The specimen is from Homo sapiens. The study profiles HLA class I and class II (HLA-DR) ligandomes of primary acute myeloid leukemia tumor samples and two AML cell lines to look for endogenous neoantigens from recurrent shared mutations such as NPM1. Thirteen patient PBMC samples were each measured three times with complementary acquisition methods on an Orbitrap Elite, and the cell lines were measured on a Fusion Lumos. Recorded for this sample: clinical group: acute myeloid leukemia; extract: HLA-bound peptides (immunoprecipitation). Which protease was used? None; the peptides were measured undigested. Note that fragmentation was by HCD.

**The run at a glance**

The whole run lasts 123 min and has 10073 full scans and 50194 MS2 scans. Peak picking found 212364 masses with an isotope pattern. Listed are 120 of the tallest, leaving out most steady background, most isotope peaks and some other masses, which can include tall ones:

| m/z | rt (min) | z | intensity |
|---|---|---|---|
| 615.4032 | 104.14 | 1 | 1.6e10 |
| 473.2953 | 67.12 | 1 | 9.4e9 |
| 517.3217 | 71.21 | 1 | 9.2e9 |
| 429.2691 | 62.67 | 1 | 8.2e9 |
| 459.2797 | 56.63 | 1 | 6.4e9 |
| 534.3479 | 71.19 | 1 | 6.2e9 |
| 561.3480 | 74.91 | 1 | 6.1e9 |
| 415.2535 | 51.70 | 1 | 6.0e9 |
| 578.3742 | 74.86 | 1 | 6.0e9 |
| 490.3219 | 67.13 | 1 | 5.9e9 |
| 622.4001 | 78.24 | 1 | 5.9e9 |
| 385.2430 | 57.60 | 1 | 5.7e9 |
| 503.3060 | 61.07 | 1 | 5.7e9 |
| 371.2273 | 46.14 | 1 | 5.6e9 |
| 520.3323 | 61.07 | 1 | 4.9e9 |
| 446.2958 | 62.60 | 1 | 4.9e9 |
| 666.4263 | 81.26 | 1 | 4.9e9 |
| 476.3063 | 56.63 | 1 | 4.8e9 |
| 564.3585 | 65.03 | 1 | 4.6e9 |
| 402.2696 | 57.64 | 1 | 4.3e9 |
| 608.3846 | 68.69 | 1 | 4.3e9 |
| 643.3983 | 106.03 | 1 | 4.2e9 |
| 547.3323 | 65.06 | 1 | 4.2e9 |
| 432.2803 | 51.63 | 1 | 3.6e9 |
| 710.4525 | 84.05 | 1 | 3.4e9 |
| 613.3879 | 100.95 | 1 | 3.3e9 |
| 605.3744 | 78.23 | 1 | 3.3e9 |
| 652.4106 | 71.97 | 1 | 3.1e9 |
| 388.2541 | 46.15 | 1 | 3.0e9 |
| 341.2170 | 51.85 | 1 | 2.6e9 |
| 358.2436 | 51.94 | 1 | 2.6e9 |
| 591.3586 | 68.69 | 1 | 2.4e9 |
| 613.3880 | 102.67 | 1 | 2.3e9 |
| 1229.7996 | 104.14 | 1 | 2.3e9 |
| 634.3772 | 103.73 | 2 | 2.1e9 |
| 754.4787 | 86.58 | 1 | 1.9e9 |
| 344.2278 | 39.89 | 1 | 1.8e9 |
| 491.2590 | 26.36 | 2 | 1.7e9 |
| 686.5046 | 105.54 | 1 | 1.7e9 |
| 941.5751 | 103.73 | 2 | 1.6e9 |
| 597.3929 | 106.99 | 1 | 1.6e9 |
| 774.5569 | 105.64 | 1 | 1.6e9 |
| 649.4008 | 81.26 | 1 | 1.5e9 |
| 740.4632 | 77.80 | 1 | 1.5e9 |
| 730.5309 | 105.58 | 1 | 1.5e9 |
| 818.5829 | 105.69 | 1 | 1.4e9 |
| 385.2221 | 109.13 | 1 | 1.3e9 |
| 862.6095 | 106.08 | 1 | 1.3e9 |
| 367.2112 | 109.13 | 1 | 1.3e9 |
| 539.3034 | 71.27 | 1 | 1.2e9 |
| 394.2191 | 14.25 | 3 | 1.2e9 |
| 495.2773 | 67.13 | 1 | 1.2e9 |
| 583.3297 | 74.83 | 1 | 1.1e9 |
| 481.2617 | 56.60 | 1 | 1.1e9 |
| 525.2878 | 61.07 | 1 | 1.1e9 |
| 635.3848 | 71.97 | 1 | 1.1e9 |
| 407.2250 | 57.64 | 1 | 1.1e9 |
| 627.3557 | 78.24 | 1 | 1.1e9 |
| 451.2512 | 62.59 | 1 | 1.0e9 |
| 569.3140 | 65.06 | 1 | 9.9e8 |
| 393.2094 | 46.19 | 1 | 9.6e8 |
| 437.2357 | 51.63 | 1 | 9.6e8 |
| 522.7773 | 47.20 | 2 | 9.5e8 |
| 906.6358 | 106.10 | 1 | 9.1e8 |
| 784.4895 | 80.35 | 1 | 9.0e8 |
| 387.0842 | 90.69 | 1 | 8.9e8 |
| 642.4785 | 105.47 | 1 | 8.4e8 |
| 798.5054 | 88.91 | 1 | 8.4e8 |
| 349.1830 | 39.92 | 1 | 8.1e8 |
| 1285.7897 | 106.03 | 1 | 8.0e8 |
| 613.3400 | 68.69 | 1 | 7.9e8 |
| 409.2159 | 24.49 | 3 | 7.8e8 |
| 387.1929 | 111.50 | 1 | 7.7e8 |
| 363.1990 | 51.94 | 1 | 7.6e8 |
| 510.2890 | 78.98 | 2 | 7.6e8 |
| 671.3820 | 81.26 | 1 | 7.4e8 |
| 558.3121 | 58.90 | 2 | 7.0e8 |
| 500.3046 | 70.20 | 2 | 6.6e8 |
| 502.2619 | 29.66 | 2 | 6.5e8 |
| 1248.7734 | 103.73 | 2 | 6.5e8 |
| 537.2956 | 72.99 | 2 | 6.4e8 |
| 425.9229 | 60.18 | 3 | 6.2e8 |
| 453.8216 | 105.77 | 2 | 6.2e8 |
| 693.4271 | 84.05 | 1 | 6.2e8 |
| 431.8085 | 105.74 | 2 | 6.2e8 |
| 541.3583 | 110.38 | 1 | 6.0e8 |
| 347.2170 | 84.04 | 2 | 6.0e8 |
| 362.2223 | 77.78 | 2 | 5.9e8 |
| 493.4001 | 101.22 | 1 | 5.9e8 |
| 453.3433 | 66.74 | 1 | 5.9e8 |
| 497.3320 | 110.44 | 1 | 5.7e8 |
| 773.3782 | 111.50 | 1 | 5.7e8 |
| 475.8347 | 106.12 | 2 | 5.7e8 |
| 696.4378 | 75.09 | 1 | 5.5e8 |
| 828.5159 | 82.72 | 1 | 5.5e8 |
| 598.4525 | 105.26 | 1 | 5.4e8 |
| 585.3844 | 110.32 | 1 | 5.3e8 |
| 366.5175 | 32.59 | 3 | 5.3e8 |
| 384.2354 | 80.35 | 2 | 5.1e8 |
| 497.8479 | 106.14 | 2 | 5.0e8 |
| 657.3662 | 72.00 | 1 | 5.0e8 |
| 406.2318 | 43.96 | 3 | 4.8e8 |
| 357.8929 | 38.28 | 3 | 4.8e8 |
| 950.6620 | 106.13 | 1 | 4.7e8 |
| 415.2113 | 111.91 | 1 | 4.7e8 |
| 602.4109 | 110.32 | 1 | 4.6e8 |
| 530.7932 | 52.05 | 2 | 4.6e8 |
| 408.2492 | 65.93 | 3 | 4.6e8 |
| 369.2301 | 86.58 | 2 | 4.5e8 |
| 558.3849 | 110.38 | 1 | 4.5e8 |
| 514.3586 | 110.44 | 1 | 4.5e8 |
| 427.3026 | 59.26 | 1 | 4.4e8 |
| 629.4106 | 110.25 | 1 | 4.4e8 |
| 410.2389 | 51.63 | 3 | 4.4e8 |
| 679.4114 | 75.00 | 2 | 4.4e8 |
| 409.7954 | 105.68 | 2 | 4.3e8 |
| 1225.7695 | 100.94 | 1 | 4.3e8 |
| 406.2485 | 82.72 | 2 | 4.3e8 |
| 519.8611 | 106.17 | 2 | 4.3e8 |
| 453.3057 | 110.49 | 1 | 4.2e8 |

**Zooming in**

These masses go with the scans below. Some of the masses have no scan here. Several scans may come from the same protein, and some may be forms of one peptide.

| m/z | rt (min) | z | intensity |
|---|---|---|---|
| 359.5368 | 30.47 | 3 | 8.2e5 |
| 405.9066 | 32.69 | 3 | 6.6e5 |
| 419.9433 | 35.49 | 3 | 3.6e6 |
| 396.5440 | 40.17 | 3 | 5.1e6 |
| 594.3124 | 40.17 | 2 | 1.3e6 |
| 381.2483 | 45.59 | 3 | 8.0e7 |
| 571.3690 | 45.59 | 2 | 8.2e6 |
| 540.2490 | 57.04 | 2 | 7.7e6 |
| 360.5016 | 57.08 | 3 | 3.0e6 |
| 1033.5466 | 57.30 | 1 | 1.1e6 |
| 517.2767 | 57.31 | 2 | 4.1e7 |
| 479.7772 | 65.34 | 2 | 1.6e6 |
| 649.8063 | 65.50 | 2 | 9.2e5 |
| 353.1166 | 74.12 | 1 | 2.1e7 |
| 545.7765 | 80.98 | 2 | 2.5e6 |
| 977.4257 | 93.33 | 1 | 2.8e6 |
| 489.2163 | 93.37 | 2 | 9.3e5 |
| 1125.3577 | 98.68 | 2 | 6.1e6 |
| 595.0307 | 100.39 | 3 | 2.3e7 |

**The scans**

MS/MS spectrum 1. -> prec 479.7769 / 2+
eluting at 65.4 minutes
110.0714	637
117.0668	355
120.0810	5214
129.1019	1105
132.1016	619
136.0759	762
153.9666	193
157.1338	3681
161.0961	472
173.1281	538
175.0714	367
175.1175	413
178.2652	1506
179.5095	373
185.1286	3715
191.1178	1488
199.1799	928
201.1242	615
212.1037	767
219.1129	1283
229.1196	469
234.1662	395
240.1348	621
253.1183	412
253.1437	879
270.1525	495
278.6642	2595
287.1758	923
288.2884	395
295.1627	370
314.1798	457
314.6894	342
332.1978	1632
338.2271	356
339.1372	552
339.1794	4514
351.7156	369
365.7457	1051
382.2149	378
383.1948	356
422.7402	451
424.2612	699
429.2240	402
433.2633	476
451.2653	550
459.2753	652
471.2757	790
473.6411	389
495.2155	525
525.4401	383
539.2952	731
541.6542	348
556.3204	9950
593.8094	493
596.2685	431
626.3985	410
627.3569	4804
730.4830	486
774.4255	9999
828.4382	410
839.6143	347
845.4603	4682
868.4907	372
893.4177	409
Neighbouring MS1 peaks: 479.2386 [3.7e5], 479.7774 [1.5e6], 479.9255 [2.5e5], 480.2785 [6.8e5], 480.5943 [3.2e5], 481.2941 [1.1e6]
Annotated peaks:
y1 175.1175
y5 556.3204
y5^2 278.6642
y6 627.3569
y6^2 314.1798
y7 774.4255
y8 845.4603
b2 185.1286
b3 332.1978
y5-NH3 539.2952
y5-NH3^2 270.1525
y8-NH3 828.4382
a2 157.1338
internal-AF-CO 191.1178
internal-PN 212.1037
internal-AF 219.1129
immonium F 120.0810
First choice: IAFAPNLGR - secure

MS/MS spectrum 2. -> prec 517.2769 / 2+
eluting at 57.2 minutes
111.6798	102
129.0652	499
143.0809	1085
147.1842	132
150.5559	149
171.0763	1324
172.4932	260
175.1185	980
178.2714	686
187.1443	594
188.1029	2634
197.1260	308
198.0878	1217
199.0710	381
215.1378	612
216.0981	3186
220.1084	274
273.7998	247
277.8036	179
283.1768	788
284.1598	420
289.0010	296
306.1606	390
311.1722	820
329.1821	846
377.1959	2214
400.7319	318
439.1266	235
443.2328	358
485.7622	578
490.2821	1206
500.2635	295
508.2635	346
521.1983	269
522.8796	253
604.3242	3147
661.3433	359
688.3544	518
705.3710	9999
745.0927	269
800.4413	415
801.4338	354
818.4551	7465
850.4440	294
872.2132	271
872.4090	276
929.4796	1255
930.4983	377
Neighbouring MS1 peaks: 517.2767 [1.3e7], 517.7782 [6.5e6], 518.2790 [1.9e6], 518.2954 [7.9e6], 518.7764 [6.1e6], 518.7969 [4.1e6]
Annotated peaks:
y1 175.1185
y2 306.1606
y3 377.1959
y4 490.2821
y5 604.3242
y6 705.3710
y7 818.4551
b2 216.0981
b3 329.1821
y7-H2O 800.4413
y7-NH3 801.4338
b2-H2O 198.0878
b2-NH3 199.0710
b3-H2O 311.1722
a2 188.1029
internal-TL-CO 187.1443
internal-TL 215.1378
First choice: NTLTNIAMR - secure

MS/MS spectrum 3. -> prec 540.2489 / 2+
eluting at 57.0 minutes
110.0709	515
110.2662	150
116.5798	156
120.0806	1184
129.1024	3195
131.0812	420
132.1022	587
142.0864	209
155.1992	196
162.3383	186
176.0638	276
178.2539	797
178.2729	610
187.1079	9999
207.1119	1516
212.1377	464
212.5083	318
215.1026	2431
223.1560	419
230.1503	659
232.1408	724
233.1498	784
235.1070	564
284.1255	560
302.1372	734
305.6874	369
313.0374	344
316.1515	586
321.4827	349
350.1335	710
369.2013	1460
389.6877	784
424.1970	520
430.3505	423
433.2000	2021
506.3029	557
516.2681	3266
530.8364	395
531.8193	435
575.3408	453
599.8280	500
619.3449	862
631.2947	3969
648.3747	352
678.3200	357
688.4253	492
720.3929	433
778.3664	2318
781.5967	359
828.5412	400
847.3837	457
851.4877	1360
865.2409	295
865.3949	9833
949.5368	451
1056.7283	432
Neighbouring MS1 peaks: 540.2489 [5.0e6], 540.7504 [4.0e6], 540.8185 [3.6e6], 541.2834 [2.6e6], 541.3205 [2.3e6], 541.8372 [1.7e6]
Annotated peaks:
y2 232.1408
y3 369.2013
y4 516.2681
y5 631.2947
y5^2 316.1515
y6 778.3664
y6^2 389.6877
y7 865.3949
y7^2 433.2000
b2 215.1026
b3 302.1372
y7-H2O 847.3837
y7-H2O^2 424.1970
b3-H2O 284.1255
a2 187.1079
internal-SF-CO 207.1119
internal-SF 235.1070
internal-SFD 350.1335
immonium H 110.0709
immonium F 120.0806
First choice: DVSFDFHGR - secure

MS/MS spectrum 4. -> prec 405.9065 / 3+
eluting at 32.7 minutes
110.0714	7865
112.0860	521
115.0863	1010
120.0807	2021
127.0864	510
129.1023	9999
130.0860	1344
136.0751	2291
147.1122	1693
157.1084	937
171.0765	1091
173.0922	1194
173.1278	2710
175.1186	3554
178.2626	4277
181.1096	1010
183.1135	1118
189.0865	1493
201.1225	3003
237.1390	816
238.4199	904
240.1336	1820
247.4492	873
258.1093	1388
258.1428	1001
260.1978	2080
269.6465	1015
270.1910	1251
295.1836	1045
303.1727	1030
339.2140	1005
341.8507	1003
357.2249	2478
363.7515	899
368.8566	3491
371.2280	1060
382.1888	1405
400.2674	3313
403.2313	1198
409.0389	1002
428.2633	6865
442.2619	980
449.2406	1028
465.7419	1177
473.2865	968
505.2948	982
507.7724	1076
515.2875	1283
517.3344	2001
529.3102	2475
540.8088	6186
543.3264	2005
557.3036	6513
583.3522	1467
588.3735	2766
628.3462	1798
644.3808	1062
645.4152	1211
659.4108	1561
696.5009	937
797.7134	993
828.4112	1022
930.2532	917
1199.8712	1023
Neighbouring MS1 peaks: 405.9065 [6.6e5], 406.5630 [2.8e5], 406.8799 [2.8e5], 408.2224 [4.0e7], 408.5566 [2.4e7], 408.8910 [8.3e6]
Annotated peaks:
y1 147.1122
y2 260.1978
y4 517.3344
y5 588.3735
y6 659.4108
b2 270.1910
b3 357.2249
b4 428.2633
b5 557.3036
b6 628.3462
b8 828.4112
y1-H2O 129.1023
y1-NH3 130.0860
b2-NH3^2 127.0864
b3-H2O 339.2140
a4 400.2674
a5 529.3102
internal-EKL 371.2280
immonium R-NH3 112.0860
First choice: RLSAEAAEKLK - secure

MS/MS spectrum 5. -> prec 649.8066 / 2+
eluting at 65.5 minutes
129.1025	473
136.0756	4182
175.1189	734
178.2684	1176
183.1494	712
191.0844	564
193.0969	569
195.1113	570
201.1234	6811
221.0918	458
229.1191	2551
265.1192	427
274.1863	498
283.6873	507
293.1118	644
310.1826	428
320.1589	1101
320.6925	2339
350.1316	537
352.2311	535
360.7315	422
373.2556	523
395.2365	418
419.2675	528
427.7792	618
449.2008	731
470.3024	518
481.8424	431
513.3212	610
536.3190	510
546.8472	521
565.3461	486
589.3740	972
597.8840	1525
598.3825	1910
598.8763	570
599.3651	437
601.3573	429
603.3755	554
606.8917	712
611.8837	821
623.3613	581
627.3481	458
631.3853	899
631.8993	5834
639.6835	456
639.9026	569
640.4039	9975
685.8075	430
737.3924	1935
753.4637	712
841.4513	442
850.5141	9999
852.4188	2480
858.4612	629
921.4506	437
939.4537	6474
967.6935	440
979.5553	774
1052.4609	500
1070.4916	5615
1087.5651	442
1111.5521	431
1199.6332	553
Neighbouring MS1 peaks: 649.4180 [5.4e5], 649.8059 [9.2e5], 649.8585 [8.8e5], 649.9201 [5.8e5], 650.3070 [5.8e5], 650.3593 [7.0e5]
Annotated peaks:
y1 175.1189
y2 274.1863
y3 373.2556
y4 536.3190
y6 737.3924
y7 852.4188
y8 939.4537
y9 1070.4916
b2 229.1191
y8-H2O 921.4506
a2 201.1234
immonium Y 136.0756
First choice: DIMSDSNYVVR - secure

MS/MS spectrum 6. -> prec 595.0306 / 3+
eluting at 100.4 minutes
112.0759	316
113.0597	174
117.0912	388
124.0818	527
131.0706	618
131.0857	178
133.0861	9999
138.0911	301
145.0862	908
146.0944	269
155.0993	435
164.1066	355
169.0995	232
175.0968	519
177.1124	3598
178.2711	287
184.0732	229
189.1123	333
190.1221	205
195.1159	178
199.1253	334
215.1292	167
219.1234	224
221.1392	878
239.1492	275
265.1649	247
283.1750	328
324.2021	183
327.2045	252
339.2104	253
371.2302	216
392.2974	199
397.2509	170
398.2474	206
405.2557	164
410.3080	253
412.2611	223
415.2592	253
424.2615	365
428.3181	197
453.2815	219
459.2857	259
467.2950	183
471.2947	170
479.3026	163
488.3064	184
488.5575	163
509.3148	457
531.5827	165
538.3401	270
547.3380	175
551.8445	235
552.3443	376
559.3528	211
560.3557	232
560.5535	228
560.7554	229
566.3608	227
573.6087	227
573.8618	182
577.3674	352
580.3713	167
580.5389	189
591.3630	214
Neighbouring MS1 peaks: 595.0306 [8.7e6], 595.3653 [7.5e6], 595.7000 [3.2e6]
Annotated peaks: none
First choice: none found

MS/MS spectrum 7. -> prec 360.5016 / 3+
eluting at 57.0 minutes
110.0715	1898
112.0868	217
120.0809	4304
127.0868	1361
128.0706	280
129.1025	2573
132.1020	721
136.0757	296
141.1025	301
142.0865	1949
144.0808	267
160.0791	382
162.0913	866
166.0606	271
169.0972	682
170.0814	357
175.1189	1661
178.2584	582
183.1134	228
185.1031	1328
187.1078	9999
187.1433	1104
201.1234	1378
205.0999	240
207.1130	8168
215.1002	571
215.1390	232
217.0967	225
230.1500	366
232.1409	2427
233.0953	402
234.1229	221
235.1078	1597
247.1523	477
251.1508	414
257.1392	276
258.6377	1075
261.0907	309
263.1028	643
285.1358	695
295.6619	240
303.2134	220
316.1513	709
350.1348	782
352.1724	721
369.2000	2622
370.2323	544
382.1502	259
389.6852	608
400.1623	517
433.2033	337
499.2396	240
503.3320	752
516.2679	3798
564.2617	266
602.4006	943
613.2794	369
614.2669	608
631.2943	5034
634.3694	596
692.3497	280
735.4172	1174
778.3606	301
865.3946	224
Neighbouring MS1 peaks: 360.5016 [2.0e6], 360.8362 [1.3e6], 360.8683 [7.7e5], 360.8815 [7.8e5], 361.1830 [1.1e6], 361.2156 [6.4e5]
Same neutral mass as scan 3, at another charge and at about the same time. The peaks in common include scan 3's y3, y4, y5, y5^2, y6, y6^2, y7 and y7^2.
Annotated peaks:
y1 175.1189
y2 232.1409
y3 369.2000
y3^2 185.1031
y4 516.2679
y4^2 258.6377
y5 631.2943
y5^2 316.1513
y6 778.3606
y6^2 389.6852
y7 865.3946
y7^2 433.2033
b2 215.1002
y3-NH3 352.1724
y4-NH3 499.2396
y5-H2O 613.2794
y5-NH3 614.2669
a2 187.1078
internal-SF-CO 207.1130
internal-SF-H2O 217.0967
internal-SF 235.1078
internal-FH-CO 257.1392
internal-FD 263.1028
internal-FH 285.1358
internal-SFD 350.1348
internal-DFH 400.1623
immonium H 110.0715
immonium R-NH3 112.0868
immonium F 120.0809
First choice: DVSFDFHGR - secure

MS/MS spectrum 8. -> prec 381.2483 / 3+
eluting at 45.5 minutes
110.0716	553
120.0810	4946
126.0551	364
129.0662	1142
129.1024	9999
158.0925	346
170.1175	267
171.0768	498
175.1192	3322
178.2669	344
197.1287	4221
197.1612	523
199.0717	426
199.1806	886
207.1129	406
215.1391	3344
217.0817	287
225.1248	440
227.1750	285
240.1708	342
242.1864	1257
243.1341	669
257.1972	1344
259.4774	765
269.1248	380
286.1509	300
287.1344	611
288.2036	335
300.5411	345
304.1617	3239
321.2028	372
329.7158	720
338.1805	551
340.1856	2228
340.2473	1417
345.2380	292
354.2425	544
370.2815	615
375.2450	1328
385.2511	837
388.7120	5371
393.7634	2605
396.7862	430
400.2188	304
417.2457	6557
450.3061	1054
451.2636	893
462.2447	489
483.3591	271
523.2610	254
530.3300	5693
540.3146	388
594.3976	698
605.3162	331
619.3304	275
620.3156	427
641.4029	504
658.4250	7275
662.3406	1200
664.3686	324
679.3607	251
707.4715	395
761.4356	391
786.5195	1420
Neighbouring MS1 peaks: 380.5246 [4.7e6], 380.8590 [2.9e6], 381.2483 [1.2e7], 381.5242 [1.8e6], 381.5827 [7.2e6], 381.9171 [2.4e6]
Annotated peaks:
y1 175.1192
y2 304.1617
y3 417.2457
y4 530.3300
y5 658.4250
y5^2 329.7158
y6 786.5195
y6^2 393.7634
y7^2 450.3061
y7^3 300.5411
b2 243.1341
y1-NH3 158.0925
y2-H2O 286.1509
y2-NH3 287.1344
y3-NH3 400.2188
y5-NH3 641.4029
y5-NH3^2 321.2028
y6-NH3^2 385.2511
b2-H2O 225.1248
b5-H2O 594.3976
b6-H2O^2 354.2425
a2 215.1391
precursor-H2O^3 375.2450
internal-II-CO 199.1806
internal-II 227.1750
internal-IK 242.1864
internal-KK 257.1972
internal-IKK 370.2815
First choice: EIIKKLIER - secure

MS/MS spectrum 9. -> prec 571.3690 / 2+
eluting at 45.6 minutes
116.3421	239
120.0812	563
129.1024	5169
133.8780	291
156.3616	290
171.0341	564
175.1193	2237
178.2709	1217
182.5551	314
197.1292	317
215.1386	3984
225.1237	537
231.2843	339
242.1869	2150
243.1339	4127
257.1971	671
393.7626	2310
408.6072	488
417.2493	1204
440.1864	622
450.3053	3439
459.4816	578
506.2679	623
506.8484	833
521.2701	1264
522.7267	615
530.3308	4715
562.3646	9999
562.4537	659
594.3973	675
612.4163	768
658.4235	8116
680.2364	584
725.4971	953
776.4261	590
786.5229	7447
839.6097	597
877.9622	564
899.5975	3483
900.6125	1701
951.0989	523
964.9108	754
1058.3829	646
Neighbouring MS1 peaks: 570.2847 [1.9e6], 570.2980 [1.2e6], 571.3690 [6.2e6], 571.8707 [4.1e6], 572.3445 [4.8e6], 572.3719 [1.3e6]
The same neutral mass as scan 8, in a different charge state and at about the same time. Shared peaks include that scan's b2, y1, y3, y4, y5, y6, y6^2 and y7^2.
Annotated peaks:
y1 175.1193
y3 417.2493
y4 530.3308
y5 658.4235
y6 786.5229
y6^2 393.7626
y7 899.5975
y7^2 450.3053
y8^2 506.8484
b2 243.1339
b5 612.4163
b6 725.4971
b2-H2O 225.1237
b5-H2O 594.3973
a2 215.1386
precursor-H2O^2 562.3646
internal-IK 242.1869
internal-KK 257.1971
First choice: EIIKKLIER - secure

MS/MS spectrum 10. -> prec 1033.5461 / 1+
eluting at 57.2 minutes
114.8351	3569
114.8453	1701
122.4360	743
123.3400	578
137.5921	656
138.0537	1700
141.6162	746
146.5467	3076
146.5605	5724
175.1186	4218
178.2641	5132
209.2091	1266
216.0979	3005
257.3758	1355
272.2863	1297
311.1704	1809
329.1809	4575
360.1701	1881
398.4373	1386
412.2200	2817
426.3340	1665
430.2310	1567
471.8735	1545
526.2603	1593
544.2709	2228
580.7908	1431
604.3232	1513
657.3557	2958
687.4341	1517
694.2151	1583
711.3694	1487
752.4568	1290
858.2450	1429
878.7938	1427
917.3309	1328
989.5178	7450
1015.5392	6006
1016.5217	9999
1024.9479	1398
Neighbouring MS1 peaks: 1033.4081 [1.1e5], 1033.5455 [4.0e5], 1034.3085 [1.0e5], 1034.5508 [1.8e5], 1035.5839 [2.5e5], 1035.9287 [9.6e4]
Same neutral mass as scan 2, in a different charge state and at about the same time. The peaks in common include that scan's b2, b3, y1 and y5.
Annotated peaks:
y1 175.1186
y5 604.3232
b2 216.0979
b3 329.1809
b4 430.2310
b5 544.2709
b6 657.3557
b4-H2O 412.2200
b5-H2O 526.2603
b7-NH3 711.3694
precursor-H2O 1015.5392
precursor-NH3 1016.5217
First choice: NTLTNIAMR - secure

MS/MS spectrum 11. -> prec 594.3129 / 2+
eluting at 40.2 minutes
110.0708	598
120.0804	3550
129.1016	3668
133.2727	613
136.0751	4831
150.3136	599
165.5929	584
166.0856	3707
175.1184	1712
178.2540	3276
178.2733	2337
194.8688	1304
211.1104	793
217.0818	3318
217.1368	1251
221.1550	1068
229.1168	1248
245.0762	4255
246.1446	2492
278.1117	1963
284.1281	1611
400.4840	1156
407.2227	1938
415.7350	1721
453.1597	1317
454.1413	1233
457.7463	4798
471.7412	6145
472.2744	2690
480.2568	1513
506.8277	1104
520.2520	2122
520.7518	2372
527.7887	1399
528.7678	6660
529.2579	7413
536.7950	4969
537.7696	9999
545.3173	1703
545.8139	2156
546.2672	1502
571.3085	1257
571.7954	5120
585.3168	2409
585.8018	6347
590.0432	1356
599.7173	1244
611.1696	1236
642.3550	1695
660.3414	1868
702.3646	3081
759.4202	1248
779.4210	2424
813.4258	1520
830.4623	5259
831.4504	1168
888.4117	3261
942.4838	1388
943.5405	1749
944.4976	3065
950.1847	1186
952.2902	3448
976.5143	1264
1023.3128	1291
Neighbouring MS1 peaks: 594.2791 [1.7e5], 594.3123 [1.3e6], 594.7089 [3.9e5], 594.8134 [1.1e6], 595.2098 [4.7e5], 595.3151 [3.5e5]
Annotated peaks:
y2 246.1446
y4 546.2672
y5 702.3646
y6 830.4623
y6^2 415.7350
y7 943.5405
y7^2 472.2744
y8^2 536.7950
b2 245.0762
b5 642.3550
b6 779.4210
b7 942.4838
b7^2 471.7412
b8^2 528.7678
y2-NH3 229.1168
y6-NH3 813.4258
y6-NH3^2 407.2227
y8-H2O^2 527.7887
b8-NH3^2 520.2520
a2 217.0818
precursor-H2O^2 585.3168
precursor-NH3^2 585.8018
internal-YN 278.1117
immonium H 110.0708
immonium Y 136.0751
b8-NH3^2 iso1 520.7518
First choice: DELKRHYNL - secure

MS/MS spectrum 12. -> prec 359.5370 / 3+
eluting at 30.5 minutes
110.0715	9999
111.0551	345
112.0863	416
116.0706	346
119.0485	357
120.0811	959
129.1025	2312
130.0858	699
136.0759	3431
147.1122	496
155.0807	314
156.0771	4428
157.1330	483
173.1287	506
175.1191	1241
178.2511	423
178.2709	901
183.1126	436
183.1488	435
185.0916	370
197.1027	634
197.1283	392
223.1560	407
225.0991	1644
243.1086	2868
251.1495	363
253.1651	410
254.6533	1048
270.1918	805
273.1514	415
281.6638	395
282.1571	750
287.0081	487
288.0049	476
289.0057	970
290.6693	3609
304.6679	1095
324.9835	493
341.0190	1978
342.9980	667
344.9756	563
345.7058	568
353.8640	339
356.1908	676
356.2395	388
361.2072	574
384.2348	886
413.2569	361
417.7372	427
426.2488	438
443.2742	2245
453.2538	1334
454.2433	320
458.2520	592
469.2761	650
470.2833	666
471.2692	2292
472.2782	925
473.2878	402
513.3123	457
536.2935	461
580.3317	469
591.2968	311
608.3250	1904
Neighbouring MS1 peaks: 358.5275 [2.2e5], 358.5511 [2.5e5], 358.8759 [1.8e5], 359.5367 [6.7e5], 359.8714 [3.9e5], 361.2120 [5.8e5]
Annotated peaks:
y1 156.0771
y2 243.1086
y3 356.1908
y4 469.2761
b2 270.1918
b3 384.2348
b4 471.2692
b5 608.3250
b5^2 304.6679
b6^2 361.2072
y2-H2O 225.0991
b2-NH3 253.1651
b4-H2O 453.2538
b4-NH3 454.2433
b5-NH3 591.2968
a3 356.2395
a4 443.2742
a5 580.3317
precursor-NH3^3 353.8640
internal-HL-CO 223.1560
internal-HL 251.1495
immonium H 110.0715
immonium R-NH3 112.0863
First choice: RLNSHLLSH - secure

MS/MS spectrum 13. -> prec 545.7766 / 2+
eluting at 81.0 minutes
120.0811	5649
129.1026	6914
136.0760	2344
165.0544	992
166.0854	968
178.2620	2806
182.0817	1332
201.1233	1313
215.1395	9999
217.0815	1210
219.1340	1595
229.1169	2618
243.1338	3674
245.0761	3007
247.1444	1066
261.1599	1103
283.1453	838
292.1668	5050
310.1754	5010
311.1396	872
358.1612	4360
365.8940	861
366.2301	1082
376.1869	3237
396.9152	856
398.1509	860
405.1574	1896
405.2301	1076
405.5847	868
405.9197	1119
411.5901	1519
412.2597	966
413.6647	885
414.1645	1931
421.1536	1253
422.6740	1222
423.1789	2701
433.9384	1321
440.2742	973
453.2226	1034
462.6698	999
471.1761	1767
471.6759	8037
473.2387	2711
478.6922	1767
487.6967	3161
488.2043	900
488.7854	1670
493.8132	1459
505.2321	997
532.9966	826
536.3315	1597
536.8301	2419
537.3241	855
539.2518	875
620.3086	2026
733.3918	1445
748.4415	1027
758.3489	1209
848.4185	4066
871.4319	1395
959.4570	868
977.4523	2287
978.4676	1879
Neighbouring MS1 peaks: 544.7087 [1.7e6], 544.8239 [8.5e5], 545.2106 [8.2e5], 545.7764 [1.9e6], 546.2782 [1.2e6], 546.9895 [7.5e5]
Annotated peaks:
y1 182.0817
y2 310.1754
y3 473.2387
y4 620.3086
y5 733.3918
y6 848.4185
y7 977.4523
b2 243.1338
b3 358.1612
y2-H2O 292.1668
y7-H2O 959.4570
a2 215.1395
internal-DLF 376.1869
internal-EDLF 505.2321
internal-DLFY 539.2518
immonium F 120.0811
immonium Y 136.0760
First choice: LEDLFYKY - secure

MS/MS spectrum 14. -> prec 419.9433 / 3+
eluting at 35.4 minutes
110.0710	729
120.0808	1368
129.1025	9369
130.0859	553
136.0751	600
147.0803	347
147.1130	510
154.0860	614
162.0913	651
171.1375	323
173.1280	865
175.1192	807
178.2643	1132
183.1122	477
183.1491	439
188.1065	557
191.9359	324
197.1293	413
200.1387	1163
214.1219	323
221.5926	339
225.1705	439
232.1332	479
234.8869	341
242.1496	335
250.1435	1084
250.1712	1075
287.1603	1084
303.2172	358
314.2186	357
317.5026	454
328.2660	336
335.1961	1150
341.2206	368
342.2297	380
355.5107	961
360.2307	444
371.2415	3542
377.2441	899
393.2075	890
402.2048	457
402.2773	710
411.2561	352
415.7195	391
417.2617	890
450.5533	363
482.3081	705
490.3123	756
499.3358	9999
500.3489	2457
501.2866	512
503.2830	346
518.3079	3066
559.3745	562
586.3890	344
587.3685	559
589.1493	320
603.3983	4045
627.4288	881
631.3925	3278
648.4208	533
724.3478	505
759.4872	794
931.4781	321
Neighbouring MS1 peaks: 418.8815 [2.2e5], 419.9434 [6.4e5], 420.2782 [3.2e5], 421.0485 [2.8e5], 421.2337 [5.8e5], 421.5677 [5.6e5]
Annotated peaks:
y1 147.1130
y2 303.2172
y4 499.3358
y4^2 250.1712
y5 627.4288
y5^2 314.2186
b3 417.2617
b4 518.3079
b5 631.3925
b6 759.4872
y1-H2O 129.1025
y1-NH3 130.0859
y4-NH3 482.3081
b4-NH3 501.2866
b6-H2O^2 371.2415
a4 490.3123
a5 603.3983
internal-PV 197.1293
immonium F 120.0808
First choice: RIFTLKPVRK - secure

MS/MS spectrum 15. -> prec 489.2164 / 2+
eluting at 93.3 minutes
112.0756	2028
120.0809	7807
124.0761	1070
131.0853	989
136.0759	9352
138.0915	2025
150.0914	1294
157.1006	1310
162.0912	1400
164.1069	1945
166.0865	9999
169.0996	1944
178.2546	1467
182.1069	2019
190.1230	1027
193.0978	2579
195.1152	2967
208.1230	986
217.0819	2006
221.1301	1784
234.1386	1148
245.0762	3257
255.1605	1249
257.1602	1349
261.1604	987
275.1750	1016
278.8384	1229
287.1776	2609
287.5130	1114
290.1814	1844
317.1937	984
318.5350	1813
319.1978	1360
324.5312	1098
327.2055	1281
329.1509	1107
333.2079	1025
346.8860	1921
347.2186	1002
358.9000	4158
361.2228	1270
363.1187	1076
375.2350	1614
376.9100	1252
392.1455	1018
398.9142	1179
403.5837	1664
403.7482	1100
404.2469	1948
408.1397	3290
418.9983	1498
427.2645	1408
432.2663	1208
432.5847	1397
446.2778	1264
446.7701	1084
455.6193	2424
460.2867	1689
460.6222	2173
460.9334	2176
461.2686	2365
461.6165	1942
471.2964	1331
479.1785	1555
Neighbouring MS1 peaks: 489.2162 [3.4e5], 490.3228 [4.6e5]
Annotated peaks:
y1 166.0865
y2 329.1509
b2 245.0762
b3 408.1397
b4 479.1785
a2 217.0819
immonium F 120.0809
immonium Y 136.0759
First choice: DEYAIGYF - probable

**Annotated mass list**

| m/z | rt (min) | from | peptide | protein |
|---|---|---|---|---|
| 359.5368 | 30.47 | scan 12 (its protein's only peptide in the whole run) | RLNSHLLSH | ZNF496 (rests on one peptide) |
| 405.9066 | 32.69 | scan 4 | RLSAEAAEKLK | MCM5 |
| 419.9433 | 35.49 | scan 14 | RIFTLKPVRK | SEH1L |
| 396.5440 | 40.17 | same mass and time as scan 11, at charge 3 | DELKRHYNL | MCM5 |
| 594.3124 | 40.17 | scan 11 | DELKRHYNL | MCM5 |
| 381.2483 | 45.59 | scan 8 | EIIKKLIER | KAT2A (or a close relative) |
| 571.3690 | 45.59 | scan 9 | EIIKKLIER | KAT2A (or a close relative) |
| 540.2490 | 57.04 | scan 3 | DVSFDFHGR | SEH1L |
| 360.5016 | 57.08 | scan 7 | DVSFDFHGR | SEH1L |
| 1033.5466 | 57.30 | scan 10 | NTLTNIAMR | MCM5 |
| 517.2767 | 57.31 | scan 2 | NTLTNIAMR | MCM5 |
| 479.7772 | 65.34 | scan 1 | IAFAPNLGR | SEH1L |
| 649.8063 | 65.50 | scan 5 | DIMSDSNYVVR | FLT3 |
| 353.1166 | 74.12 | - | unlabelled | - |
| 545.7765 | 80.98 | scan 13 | LEDLFYKY | SRSF9 (or a close relative) |
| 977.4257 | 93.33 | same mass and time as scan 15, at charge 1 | DEYAIGYF | KAT2A (or a close relative) |
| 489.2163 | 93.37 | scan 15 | DEYAIGYF | KAT2A (or a close relative) |
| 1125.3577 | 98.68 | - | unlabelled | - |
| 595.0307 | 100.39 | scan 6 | unlabelled | - |

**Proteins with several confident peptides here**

- Scans 1, 3, 7 and 14: 3 peptides of Nucleoporin SEH1 (SEH1L, Q96EE3). These scans cover residues 17-25, 225-233 and 246-255 of its 360 residues.
- Scans 2, 4, 10 and 11: 3 peptides of DNA replication licensing factor MCM5 (MCM5, P33992). These scans cover residues 57-65, 177-185 and 573-583 of its 734 residues.
- Scans 8, 9 and 15: 2 peptides of Histone acetyltransferase KAT2A (KAT2A, Q92830). These scans cover residues 615-622 and 673-681 of its 837 residues. Each could also come from a close relative.